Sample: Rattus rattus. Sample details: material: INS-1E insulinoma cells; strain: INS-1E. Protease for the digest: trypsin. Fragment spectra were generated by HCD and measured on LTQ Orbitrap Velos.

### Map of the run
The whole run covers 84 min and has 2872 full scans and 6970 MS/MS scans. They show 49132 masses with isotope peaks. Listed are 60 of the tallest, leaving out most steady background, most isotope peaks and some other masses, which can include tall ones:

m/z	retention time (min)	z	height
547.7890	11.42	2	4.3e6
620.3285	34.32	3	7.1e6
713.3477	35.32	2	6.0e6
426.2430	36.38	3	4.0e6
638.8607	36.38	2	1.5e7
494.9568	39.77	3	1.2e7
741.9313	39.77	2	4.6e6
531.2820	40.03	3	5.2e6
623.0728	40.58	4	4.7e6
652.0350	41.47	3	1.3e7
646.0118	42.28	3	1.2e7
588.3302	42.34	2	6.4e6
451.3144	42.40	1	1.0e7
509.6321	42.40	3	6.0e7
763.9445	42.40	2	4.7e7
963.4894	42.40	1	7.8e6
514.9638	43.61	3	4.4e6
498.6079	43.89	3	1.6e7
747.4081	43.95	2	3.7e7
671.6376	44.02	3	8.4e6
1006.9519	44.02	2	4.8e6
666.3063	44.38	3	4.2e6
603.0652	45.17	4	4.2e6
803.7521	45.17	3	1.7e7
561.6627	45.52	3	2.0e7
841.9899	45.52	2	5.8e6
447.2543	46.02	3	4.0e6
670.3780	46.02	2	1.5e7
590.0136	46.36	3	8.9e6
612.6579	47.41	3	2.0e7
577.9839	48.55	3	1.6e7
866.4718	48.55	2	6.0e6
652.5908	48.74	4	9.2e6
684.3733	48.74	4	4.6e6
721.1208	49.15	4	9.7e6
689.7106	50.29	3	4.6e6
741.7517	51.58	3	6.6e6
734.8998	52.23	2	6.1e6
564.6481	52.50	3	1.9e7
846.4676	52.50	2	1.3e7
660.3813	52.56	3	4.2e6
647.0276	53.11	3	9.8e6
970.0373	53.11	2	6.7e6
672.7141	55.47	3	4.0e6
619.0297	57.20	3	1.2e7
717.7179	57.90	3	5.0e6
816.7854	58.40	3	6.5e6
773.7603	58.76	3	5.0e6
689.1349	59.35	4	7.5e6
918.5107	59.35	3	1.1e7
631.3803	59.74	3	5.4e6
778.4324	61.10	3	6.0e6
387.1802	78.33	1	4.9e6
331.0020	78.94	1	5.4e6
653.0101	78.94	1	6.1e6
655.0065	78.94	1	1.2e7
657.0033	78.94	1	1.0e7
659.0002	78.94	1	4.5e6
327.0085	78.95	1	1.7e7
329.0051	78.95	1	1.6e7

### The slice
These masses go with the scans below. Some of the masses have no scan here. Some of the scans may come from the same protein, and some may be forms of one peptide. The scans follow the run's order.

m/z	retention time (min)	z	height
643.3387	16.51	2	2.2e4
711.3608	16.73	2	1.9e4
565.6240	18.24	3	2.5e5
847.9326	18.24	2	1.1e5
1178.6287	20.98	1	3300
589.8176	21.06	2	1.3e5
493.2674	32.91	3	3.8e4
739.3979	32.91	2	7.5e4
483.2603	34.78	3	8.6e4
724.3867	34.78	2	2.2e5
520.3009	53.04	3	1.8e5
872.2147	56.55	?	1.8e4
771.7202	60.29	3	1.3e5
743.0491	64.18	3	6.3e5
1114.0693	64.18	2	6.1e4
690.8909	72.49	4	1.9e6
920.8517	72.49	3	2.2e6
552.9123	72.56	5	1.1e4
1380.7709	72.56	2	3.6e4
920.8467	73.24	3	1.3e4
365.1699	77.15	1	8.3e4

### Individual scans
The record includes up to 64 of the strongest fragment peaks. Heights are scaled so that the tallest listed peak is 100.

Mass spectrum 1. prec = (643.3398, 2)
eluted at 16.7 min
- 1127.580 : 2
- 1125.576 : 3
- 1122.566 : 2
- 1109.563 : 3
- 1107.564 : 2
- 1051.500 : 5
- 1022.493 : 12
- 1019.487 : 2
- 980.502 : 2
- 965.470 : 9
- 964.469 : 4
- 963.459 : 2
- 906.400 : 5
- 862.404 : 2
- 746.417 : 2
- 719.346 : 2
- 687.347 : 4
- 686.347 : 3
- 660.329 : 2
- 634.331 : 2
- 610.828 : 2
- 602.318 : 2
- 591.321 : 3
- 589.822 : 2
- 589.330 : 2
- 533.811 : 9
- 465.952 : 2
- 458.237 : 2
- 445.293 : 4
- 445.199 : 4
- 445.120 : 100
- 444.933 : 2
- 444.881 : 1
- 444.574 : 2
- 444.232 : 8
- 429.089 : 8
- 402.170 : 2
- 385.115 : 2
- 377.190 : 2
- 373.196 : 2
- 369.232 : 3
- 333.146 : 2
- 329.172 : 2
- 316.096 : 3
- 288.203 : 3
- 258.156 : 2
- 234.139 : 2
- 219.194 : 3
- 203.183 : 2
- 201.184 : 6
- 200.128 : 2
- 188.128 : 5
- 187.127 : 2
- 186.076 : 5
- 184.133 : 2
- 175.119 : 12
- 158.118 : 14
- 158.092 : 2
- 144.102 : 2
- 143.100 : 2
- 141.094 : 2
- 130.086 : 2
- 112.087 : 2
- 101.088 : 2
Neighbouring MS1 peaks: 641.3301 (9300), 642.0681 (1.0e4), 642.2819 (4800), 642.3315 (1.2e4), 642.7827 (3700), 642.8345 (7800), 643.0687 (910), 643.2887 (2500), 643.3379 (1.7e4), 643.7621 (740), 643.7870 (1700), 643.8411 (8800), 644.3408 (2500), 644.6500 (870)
What each peak is: nothing assigned
Likeliest peptide: unidentified

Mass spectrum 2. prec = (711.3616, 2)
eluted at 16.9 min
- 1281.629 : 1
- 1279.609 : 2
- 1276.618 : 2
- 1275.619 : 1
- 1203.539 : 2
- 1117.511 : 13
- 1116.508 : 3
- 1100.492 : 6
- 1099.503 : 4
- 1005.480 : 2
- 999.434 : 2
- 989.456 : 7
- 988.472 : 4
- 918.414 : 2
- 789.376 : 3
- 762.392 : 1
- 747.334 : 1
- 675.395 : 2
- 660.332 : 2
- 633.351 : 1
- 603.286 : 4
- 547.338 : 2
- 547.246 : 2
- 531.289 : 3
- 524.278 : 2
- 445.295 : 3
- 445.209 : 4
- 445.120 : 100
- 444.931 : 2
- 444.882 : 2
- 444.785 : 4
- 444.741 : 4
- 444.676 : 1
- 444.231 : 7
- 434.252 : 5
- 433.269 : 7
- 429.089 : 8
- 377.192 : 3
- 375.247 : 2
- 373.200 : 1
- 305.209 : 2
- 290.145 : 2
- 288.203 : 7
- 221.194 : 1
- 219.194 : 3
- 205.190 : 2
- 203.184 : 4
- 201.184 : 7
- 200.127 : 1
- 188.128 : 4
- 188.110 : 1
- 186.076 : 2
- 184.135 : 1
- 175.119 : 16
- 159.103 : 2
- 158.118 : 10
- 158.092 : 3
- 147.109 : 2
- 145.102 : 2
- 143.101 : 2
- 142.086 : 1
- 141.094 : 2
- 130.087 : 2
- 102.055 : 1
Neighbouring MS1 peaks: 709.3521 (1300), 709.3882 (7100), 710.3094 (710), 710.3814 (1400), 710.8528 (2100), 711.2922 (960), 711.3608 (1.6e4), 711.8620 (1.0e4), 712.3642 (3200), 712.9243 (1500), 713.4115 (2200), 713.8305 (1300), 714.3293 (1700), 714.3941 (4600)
What each peak is: 102.055 = imm. E | 158.092 = y1-NH3 | 175.119 = y1 | 288.203 = y2 | 305.209 = whole tag | 433.269 = b1 | 531.289 = y4 | 633.351 = b3 | 660.332 = y5 | 762.392 = b4 | 789.376 = y6 | 918.414 = y7 | 989.456 = y8 | 1005.480 = b6 | 1116.508 = b7-H2O
Likeliest peptide: (itraq8)-QAEEENELR
Posterior probability: 99%

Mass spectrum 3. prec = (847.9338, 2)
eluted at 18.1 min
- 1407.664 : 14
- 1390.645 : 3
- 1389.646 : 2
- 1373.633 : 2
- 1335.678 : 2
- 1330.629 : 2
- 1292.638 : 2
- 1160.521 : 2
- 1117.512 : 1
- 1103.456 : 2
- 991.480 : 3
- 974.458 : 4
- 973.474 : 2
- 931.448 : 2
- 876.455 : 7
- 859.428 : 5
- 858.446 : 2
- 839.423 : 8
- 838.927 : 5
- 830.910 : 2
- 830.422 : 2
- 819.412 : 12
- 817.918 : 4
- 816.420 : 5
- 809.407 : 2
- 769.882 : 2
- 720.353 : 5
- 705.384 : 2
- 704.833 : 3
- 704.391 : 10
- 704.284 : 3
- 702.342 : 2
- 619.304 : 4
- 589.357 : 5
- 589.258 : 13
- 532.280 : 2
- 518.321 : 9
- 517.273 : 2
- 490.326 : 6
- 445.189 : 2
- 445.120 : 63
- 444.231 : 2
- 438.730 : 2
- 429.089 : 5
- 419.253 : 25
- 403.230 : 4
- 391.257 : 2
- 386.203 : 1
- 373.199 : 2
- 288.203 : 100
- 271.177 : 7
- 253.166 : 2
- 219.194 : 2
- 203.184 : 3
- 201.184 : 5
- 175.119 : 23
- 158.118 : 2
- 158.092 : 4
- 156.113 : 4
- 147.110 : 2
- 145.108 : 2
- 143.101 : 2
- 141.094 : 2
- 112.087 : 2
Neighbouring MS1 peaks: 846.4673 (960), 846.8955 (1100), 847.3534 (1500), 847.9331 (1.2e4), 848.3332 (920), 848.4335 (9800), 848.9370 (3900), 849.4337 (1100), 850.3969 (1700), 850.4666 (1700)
What each peak is: 112.087 = imm. R-NH3 | 158.092 = y1-NH3 | 175.119 = y1 | 271.177 = y2-NH3 | 288.203 = y2 | 386.203 = y3-NH3 | 391.257 = a1 | 403.230 = y3 | 419.253 = b1 | 438.730 = y7²⁺ | 445.189 = int. SEDL | 490.326 = a2 | 518.321 = b2 | 589.357 = b3 | 619.304 = y5 | 704.391 = b4 | 705.384 = b4 iso1 | 819.412 = b5 | 838.927 = precursor-H2O²⁺ | 839.423 = precursor-NH3²⁺ | 858.446 = y7-H2O | 859.428 = y7-NH3 | 876.455 = y7 | 973.474 = y8-H2O | 974.458 = y8-NH3 | 991.480 = y8 | 1160.521 = y10-NH3 | 1292.638 = b9 | 1389.646 = b10-H2O | 1390.645 = b10-NH3 | 1407.664 = b10
Likeliest peptide: (itraq8)-NVADDTRSEDLR
Posterior probability: 99%

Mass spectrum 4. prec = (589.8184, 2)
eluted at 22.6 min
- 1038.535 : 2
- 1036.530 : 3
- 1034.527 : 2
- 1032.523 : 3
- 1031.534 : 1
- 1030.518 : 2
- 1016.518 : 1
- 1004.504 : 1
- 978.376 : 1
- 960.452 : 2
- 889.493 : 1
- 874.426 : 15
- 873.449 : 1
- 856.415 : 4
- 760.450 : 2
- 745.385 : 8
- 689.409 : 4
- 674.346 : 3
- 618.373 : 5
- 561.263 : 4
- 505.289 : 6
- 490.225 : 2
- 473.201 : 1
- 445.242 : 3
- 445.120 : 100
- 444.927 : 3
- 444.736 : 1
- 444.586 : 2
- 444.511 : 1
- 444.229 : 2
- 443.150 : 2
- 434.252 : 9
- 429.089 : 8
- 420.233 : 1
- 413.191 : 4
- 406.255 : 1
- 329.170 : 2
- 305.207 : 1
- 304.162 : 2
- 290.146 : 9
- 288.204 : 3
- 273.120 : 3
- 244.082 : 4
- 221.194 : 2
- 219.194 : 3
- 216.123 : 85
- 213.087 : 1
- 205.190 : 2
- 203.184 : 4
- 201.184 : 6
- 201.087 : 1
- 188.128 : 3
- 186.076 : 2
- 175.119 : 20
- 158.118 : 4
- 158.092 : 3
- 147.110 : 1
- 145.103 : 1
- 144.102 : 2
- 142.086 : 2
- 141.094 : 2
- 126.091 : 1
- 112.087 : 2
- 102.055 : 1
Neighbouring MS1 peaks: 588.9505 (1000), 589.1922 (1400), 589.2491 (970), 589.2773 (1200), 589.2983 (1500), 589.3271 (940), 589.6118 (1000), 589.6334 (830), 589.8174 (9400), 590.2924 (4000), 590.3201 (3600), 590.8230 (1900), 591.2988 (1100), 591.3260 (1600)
What each peak is: 102.055 = imm. E | 112.087 = imm. R-NH3 | 158.092 = y1-NH3 | 175.119 = y1 | 273.120 = y2-NH3 | 290.146 = y2 | 305.207 = whole tag | 406.255 = a1 | 434.252 = b1 | 473.201 = y4-NH3 | 490.225 = y4 | 505.289 = b2 | 561.263 = y5 | 618.373 = b3 | 674.346 = y6 | 689.409 = b4 | 745.385 = y7 | 760.450 = b5 | 889.493 = b6
Likeliest peptide: (itraq8)-EALAAEDR
Posterior probability: 99%

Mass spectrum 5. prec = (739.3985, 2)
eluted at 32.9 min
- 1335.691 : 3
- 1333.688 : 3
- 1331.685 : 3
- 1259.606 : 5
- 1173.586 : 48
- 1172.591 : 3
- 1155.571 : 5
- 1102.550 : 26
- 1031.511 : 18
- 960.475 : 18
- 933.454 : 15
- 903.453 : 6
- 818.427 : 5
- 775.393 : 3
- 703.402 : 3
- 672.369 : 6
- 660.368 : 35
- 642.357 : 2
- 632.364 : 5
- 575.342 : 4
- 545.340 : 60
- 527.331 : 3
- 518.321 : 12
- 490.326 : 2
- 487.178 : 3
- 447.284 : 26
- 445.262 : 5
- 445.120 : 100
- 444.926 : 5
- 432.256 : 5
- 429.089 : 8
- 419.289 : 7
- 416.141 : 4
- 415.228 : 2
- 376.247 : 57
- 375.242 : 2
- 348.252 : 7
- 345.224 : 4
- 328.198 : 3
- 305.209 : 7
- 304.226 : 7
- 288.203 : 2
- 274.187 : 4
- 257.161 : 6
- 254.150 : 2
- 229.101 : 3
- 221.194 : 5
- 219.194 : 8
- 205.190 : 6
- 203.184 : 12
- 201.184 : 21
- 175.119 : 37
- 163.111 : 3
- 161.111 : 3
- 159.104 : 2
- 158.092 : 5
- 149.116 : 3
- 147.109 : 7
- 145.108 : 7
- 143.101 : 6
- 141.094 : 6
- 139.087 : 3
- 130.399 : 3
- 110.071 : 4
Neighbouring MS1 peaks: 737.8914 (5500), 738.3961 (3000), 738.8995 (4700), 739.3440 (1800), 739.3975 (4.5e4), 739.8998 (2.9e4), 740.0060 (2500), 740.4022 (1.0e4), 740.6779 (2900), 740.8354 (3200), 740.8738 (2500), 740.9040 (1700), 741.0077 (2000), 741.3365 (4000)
What each peak is: 158.092 = y1-NH3 | 175.119 = y1 | 257.161 = y2-NH3 | 274.187 = y2 | 305.209 = whole tag | 328.198 = y3-NH3 | 345.224 = y3 | 348.252 = a1 | 376.247 = b1 | 415.228 = y4-NH3 | 419.289 = a2 | 432.256 = y4 | 447.284 = b2 | 490.326 = a3 | 518.321 = b3 | 527.331 = y5-H2O | 545.340 = y5 | 575.342 = b4 | 632.364 = b5 | 642.357 = y6-H2O | 660.368 = y6 | 703.402 = b6 | 775.393 = y7 | 818.427 = b7 | 903.453 = y9 | 933.454 = b8 | 960.475 = y10 | 1031.511 = y11 | 1102.550 = y12
Likeliest peptide: (itraq8)-AAAGGADDLSAVR
Posterior probability: 99%

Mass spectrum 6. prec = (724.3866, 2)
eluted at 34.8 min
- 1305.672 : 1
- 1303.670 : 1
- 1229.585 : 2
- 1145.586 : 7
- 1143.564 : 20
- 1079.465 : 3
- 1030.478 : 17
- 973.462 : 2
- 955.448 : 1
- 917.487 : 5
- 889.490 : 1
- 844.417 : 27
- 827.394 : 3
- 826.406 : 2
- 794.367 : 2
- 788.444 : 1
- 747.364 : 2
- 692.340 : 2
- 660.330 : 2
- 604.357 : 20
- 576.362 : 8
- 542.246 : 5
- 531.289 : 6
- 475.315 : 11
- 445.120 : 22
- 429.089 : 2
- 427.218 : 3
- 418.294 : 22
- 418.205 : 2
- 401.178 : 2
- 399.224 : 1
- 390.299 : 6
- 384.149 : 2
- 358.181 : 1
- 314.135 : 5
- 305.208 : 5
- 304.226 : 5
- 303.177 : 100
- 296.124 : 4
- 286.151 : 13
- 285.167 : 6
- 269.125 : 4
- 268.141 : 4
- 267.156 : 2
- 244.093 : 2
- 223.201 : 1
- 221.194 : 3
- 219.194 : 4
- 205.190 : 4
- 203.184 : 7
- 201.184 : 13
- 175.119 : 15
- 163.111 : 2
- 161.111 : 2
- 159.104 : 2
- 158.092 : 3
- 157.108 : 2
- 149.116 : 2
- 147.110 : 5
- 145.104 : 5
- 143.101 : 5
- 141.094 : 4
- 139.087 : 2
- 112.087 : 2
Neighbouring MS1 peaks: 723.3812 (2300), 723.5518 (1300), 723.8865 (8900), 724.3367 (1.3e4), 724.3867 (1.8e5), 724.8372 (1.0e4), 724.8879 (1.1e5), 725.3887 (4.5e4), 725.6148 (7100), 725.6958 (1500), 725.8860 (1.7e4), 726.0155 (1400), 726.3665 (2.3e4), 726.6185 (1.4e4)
What each peak is: 112.087 = imm. R-NH3 | 157.108 = y1-H2O | 158.092 = y1-NH3 | 175.119 = y1 | 244.093 = int. DQ | 285.167 = y2-H2O | 286.151 = y2-NH3 | 296.124 = int. EPS-H2O | 303.177 = y2 | 305.208 = whole tag | 314.135 = int. EPS | 390.299 = a1 | 401.178 = y3-NH3 | 418.205 = y3 | 418.294 = b1 | 427.218 = int. PSEI | 475.315 = b2 | 531.289 = y4 | 542.246 = int. PSEID | 576.362 = a3 | 604.357 = b3 | 660.330 = y5 | 747.364 = y6 | 788.444 = b5 | 826.406 = y7-H2O | 827.394 = y7-NH3 | 844.417 = y7 | 889.490 = a6 | 917.487 = b6 | 955.448 = y8-H2O | 973.462 = y8 | 1030.478 = y9 | 1145.586 = b8
Likeliest peptide: (itraq8)-LGEPSEIDQR
Posterior probability: 99%

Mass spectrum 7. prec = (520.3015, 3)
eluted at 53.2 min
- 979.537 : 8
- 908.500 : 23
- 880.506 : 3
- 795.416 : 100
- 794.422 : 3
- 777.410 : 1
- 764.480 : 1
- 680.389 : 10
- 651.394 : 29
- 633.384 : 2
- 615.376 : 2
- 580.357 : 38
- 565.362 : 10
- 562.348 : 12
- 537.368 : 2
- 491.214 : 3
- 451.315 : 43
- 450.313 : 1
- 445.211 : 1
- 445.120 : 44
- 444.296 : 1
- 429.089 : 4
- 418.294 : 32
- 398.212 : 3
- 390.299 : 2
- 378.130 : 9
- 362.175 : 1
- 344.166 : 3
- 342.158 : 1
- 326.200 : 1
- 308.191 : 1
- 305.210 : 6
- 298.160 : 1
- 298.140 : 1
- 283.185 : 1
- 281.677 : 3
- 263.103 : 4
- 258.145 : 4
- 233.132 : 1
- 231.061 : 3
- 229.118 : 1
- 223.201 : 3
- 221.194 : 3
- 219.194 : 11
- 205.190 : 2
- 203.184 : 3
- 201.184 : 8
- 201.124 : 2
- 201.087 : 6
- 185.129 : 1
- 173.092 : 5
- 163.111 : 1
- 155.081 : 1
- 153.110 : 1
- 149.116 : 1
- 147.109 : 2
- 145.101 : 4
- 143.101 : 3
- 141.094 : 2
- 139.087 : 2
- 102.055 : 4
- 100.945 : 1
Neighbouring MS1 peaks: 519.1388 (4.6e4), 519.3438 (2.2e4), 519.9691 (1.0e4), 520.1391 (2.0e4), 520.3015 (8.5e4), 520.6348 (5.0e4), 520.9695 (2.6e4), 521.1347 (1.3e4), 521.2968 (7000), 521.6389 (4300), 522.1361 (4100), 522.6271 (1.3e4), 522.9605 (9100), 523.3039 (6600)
What each peak is: 102.055 = imm. E | 173.092 = int. AE-CO | 185.129 = int. LA | 201.087 = int. AE | 201.124 = int. DL-CO | 229.118 = int. DL | 231.061 = int. DD | 263.103 = int. FD | 281.677 = y2-H2O²⁺ | 305.210 = whole tag | 326.200 = y3²⁺ | 378.130 = int. FDD | 390.299 = a1 | 418.294 = b1 | 451.315 = y1 | 491.214 = int. FDDL | 537.368 = a2 | 562.348 = y2-H2O | 565.362 = b2 | 580.357 = y2 | 633.384 = y3-H2O | 651.394 = y3 | 680.389 = b3 | 764.480 = y4 | 777.410 = b4-H2O | 795.416 = b4 | 880.506 = a5 | 908.500 = b5 | 979.537 = b6
Likeliest peptide: (itraq8)-LFDDLAEK(itraq8)
Posterior probability: 99%

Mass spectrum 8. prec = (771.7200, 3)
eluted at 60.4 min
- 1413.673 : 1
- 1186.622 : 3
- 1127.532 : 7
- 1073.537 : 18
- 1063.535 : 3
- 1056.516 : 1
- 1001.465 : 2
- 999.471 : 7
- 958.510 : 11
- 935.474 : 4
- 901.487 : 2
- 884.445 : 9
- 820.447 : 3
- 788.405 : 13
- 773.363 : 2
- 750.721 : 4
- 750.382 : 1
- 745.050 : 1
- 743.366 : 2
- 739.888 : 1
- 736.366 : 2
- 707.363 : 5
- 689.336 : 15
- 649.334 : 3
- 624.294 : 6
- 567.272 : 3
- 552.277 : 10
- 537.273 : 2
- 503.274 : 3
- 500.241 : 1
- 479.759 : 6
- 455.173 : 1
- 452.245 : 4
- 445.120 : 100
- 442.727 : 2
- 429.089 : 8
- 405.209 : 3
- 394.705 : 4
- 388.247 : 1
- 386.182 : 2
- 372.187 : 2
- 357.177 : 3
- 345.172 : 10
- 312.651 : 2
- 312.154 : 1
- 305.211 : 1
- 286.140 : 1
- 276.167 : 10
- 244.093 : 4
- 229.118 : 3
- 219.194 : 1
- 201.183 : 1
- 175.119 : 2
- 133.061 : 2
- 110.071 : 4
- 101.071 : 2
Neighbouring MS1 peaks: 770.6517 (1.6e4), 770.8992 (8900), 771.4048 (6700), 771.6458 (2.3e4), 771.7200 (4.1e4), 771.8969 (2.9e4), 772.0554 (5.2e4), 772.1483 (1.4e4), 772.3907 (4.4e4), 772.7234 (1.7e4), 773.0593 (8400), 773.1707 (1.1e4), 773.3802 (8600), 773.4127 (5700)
What each peak is: 101.071 = imm. Q | 110.071 = imm. H | 175.119 = y1 | 229.118 = int. ID | 244.093 = int. DQ | 276.167 = y2 | 286.140 = int. IDG | 305.211 = whole tag | 345.172 = y5²⁺ | 357.177 = int. IDQ | 394.705 = y6²⁺ | 405.209 = y3 | 452.245 = b1 | 479.759 = y8²⁺ | 503.274 = b2-CH4SO | 537.273 = y9²⁺ | 552.277 = y4 | 567.272 = b2 | 624.294 = b3 | 649.334 = y11-NH3²⁺ | 689.336 = y5 | 707.363 = b4-CH4SO | 750.382 = precursor-CH4SO³⁺ | 788.405 = y6 | 820.447 = b5-CH4SO | 884.445 = b5 | 901.487 = y7 | 935.474 = b6-CH4SO | 958.510 = y8 | 999.471 = b6 | 1056.516 = y9-NH3 | 1063.535 = b7-CH4SO | 1073.537 = y9 | 1127.532 = b7 | 1186.622 = y10
Likeliest peptide: (itraq8)-M(ox)N(deam)GFIDQIDGIVHFETR
Posterior probability: 99%

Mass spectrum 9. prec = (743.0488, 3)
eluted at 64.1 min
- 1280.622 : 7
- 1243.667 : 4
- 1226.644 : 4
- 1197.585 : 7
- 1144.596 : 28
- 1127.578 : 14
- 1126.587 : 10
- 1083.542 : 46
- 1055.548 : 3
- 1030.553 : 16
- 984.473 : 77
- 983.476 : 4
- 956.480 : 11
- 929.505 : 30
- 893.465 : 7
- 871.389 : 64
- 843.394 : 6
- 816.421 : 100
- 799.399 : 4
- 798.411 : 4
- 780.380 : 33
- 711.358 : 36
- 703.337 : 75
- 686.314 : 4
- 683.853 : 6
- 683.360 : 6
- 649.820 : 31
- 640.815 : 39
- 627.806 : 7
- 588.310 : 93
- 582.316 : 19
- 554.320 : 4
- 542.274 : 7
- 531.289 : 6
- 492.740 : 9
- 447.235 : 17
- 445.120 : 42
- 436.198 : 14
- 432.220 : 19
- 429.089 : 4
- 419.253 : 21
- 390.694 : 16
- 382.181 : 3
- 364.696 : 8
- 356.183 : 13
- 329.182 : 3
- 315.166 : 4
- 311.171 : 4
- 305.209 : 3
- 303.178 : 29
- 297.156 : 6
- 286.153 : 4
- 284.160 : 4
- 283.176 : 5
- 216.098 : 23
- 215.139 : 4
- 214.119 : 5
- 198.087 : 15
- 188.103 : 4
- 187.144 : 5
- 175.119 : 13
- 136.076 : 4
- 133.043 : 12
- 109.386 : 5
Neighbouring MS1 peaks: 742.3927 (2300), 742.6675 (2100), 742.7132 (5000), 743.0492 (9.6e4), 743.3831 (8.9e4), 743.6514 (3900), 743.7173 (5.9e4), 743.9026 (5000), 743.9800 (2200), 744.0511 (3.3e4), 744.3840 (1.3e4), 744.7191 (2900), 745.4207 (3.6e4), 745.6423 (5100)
What each peak is: 133.043 = imm. C(cam) | 136.076 = imm. Y | 175.119 = y1 | 187.144 = int. TL-CO | 188.103 = int. NT-CO | 198.087 = int. NT-H2O | 214.119 = int. VN | 215.139 = int. TL | 216.098 = int. NT | 286.153 = y2-NH3 | 297.156 = int. VNT-H2O | 303.178 = y2 | 305.209 = whole tag | 311.171 = int. NTL-H2O | 315.166 = int. VNT | 329.182 = int. NTL | 419.253 = b1 | 432.220 = y3 | 531.289 = y4 | 554.320 = a2 | 582.316 = b2 | 588.310 = y5 | 683.360 = a3 | 686.314 = y6-NH3 | 703.337 = y6 | 711.358 = b3 | 798.411 = y7-H2O | 799.399 = y7-NH3 | 816.421 = y7 | 843.394 = a4 | 871.389 = b4 | 929.505 = y8 | 956.480 = a5 | 984.473 = b5 | 1030.553 = y9 | 1055.548 = a6 | 1083.542 = b6 | 1126.587 = y10-H2O | 1127.578 = y10-NH3 | 1144.596 = y10 | 1197.585 = b7 | 1226.644 = y11-NH3 | 1243.667 = y11 | 1280.622 = b8-H2O
Likeliest peptide: (itraq8)-NYEC(cam)LVNTLLDGVEQR
Posterior probability: 99%

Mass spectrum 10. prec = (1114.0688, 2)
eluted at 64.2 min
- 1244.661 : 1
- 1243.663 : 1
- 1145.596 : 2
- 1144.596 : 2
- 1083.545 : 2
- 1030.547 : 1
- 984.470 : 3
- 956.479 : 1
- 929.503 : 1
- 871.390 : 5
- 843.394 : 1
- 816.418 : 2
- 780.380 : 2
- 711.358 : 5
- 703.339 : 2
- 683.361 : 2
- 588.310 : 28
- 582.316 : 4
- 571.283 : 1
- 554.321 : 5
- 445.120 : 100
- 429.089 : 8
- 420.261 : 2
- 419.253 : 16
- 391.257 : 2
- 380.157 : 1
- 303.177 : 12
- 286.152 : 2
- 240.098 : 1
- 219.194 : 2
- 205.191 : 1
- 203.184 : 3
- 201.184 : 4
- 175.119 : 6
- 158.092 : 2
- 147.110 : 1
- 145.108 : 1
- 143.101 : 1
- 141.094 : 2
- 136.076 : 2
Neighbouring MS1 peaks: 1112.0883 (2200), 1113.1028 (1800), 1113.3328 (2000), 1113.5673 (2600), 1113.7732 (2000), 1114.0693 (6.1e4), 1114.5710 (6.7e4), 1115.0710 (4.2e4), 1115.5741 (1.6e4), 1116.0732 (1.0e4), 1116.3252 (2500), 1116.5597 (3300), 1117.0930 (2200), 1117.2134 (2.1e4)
The same neutral mass as scan 9, in a different charge state and at about the same time. Recurring here: that scan's y2, y5, y6, y7, y8, y9, y10 and y11.
What each peak is: 136.076 = imm. Y | 158.092 = y1-NH3 | 175.119 = y1 | 286.152 = y2-NH3 | 303.177 = y2 | 391.257 = a1 | 419.253 = b1 | 420.261 = b1 iso1 | 554.321 = a2 | 571.283 = y5-NH3 | 582.316 = b2 | 588.310 = y5 | 683.361 = a3 | 703.339 = y6 | 711.358 = b3 | 816.418 = y7 | 843.394 = a4 | 871.390 = b4 | 929.503 = y8 | 956.479 = a5 | 984.470 = b5 | 1030.547 = y9 | 1083.545 = b6 | 1144.596 = y10 | 1145.596 = y10 iso1 | 1243.663 = y11 | 1244.661 = y11 iso1
Likeliest peptide: (itraq8)-NYEC(cam)LVNTLLDGVEQR
Posterior probability: 99%

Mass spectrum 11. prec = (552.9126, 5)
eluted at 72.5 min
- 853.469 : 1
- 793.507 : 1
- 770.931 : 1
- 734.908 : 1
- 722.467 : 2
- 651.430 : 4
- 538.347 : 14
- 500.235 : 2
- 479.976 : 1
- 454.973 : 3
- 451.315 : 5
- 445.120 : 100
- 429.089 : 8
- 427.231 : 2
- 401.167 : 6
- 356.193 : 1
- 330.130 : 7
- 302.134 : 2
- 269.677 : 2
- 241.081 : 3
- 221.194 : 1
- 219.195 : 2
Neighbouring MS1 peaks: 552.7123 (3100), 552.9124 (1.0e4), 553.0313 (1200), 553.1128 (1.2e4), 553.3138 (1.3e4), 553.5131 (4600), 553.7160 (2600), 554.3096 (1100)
What each peak is: 241.081 = b2-H2O | 269.677 = y2²⁺ | 302.134 = a3 | 330.130 = b3 | 401.167 = b4 | 451.315 = y1 | 500.235 = b5 | 538.347 = y2 | 651.430 = y3 | 722.467 = y4 | 793.507 = y5
Likeliest peptide: (ac)-TDAAVSFAK(itraq8)DFLAGGVAAAISK(itraq8)
Posterior probability: 90%

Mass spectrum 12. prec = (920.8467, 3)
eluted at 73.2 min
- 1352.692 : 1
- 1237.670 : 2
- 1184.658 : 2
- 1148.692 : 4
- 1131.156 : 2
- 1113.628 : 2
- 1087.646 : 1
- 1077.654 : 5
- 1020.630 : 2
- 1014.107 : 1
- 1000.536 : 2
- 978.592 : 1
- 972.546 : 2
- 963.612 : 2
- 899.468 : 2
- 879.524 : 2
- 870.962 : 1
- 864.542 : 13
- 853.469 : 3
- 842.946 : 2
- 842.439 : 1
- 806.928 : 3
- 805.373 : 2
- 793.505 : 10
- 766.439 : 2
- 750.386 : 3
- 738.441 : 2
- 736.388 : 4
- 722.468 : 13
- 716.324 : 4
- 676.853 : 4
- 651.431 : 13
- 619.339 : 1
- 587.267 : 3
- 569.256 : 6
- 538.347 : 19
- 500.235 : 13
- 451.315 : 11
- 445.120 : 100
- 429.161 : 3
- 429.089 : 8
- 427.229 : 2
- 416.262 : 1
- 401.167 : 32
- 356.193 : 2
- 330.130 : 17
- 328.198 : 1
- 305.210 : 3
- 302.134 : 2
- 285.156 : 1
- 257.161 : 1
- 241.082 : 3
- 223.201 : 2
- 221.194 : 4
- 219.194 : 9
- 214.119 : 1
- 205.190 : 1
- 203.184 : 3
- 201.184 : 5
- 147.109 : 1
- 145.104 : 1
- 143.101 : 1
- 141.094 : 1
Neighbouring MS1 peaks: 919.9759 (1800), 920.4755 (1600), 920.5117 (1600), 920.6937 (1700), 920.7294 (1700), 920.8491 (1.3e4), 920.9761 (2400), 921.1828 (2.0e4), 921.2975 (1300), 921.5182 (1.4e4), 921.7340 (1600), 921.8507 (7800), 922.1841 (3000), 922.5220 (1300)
The same neutral mass as scan 11, at another charge. Recurring here: scan 11's b3, b4, b5, y1, y2, y3, y4 and y5.
What each peak is: 214.119 = int. GGV | 241.082 = b2-H2O | 285.156 = int. AGGV | 302.134 = a3 | 305.210 = whole tag | 330.130 = b3 | 401.167 = b4 | 451.315 = y1 | 500.235 = b5 | 538.347 = y2 | 569.256 = b6-H2O | 587.267 = b6 | 619.339 = b9²⁺ | 651.431 = y3 | 676.853 = b10²⁺ | 716.324 = b7-H2O | 722.468 = y4 | 738.441 = int. SFAK(itraq8) | 750.386 = b11²⁺ | 766.439 = int. FAK(itraq8)D | 793.505 = y5 | 805.373 = b8 | 806.928 = b12²⁺ | 842.439 = b13²⁺ | 842.946 = b13²⁺ iso1 | 864.542 = y6 | 870.962 = b14²⁺ | 899.468 = b15²⁺ | 963.612 = y7 | 978.592 = y14²⁺ | 1014.107 = y15²⁺ | 1020.630 = y8 | 1077.654 = y9 | 1087.646 = y16²⁺ | 1131.156 = y17²⁺ | 1148.692 = y10 | 1237.670 = b9 | 1352.692 = b10
Likeliest peptide: (ac)-TDAAVSFAK(itraq8)DFLAGGVAAAISK(itraq8)
Posterior probability: 99%

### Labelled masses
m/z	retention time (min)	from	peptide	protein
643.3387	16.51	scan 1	no label	-
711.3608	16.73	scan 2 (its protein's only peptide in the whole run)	(itraq8)-QAEEENELR	Fmnl2 (rests on one peptide)
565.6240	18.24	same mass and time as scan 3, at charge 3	(itraq8)-NVADDTRSEDLR	Srsf10
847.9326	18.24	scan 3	(itraq8)-NVADDTRSEDLR	Srsf10
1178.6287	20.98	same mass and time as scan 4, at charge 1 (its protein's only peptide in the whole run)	(itraq8)-EALAAEDR	Trip11 (rests on one peptide)
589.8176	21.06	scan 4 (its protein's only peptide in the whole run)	(itraq8)-EALAAEDR	Trip11 (rests on one peptide)
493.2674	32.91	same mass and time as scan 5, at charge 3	(itraq8)-AAAGGADDLSAVR	Fhip1b
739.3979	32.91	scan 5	(itraq8)-AAAGGADDLSAVR	Fhip1b
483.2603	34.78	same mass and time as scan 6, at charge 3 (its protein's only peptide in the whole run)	(itraq8)-LGEPSEIDQR	Washc4 (rests on one peptide)
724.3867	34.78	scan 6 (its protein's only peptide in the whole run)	(itraq8)-LGEPSEIDQR	Washc4 (rests on one peptide)
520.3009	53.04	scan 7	(itraq8)-LFDDLAEK(itraq8)	Psme4
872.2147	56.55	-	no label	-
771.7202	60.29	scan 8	(itraq8)-M(ox)N(deam)GFIDQIDGIVHFETR	Cops4
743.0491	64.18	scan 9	(itraq8)-NYEC(cam)LVNTLLDGVEQR	Psme4
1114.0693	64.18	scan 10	(itraq8)-NYEC(cam)LVNTLLDGVEQR	Psme4
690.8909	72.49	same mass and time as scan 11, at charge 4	(ac)-TDAAVSFAK(itraq8)DFLAGGVAAAISK(itraq8)	Slc25a5
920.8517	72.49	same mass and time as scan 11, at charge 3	(ac)-TDAAVSFAK(itraq8)DFLAGGVAAAISK(itraq8)	Slc25a5
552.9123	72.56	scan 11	(ac)-TDAAVSFAK(itraq8)DFLAGGVAAAISK(itraq8)	Slc25a5
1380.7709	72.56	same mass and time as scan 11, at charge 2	(ac)-TDAAVSFAK(itraq8)DFLAGGVAAAISK(itraq8)	Slc25a5
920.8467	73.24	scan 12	(ac)-TDAAVSFAK(itraq8)DFLAGGVAAAISK(itraq8)	Slc25a5
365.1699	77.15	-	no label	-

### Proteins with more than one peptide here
- Scans 7, 9 and 10: 2 peptides of Proteasome activator complex subunit 4 (Psme4, A0A0G2KAX0, Rattus norvegicus). These scans cover residues 1097-1104 and 1164-1179 of its 1865 residues.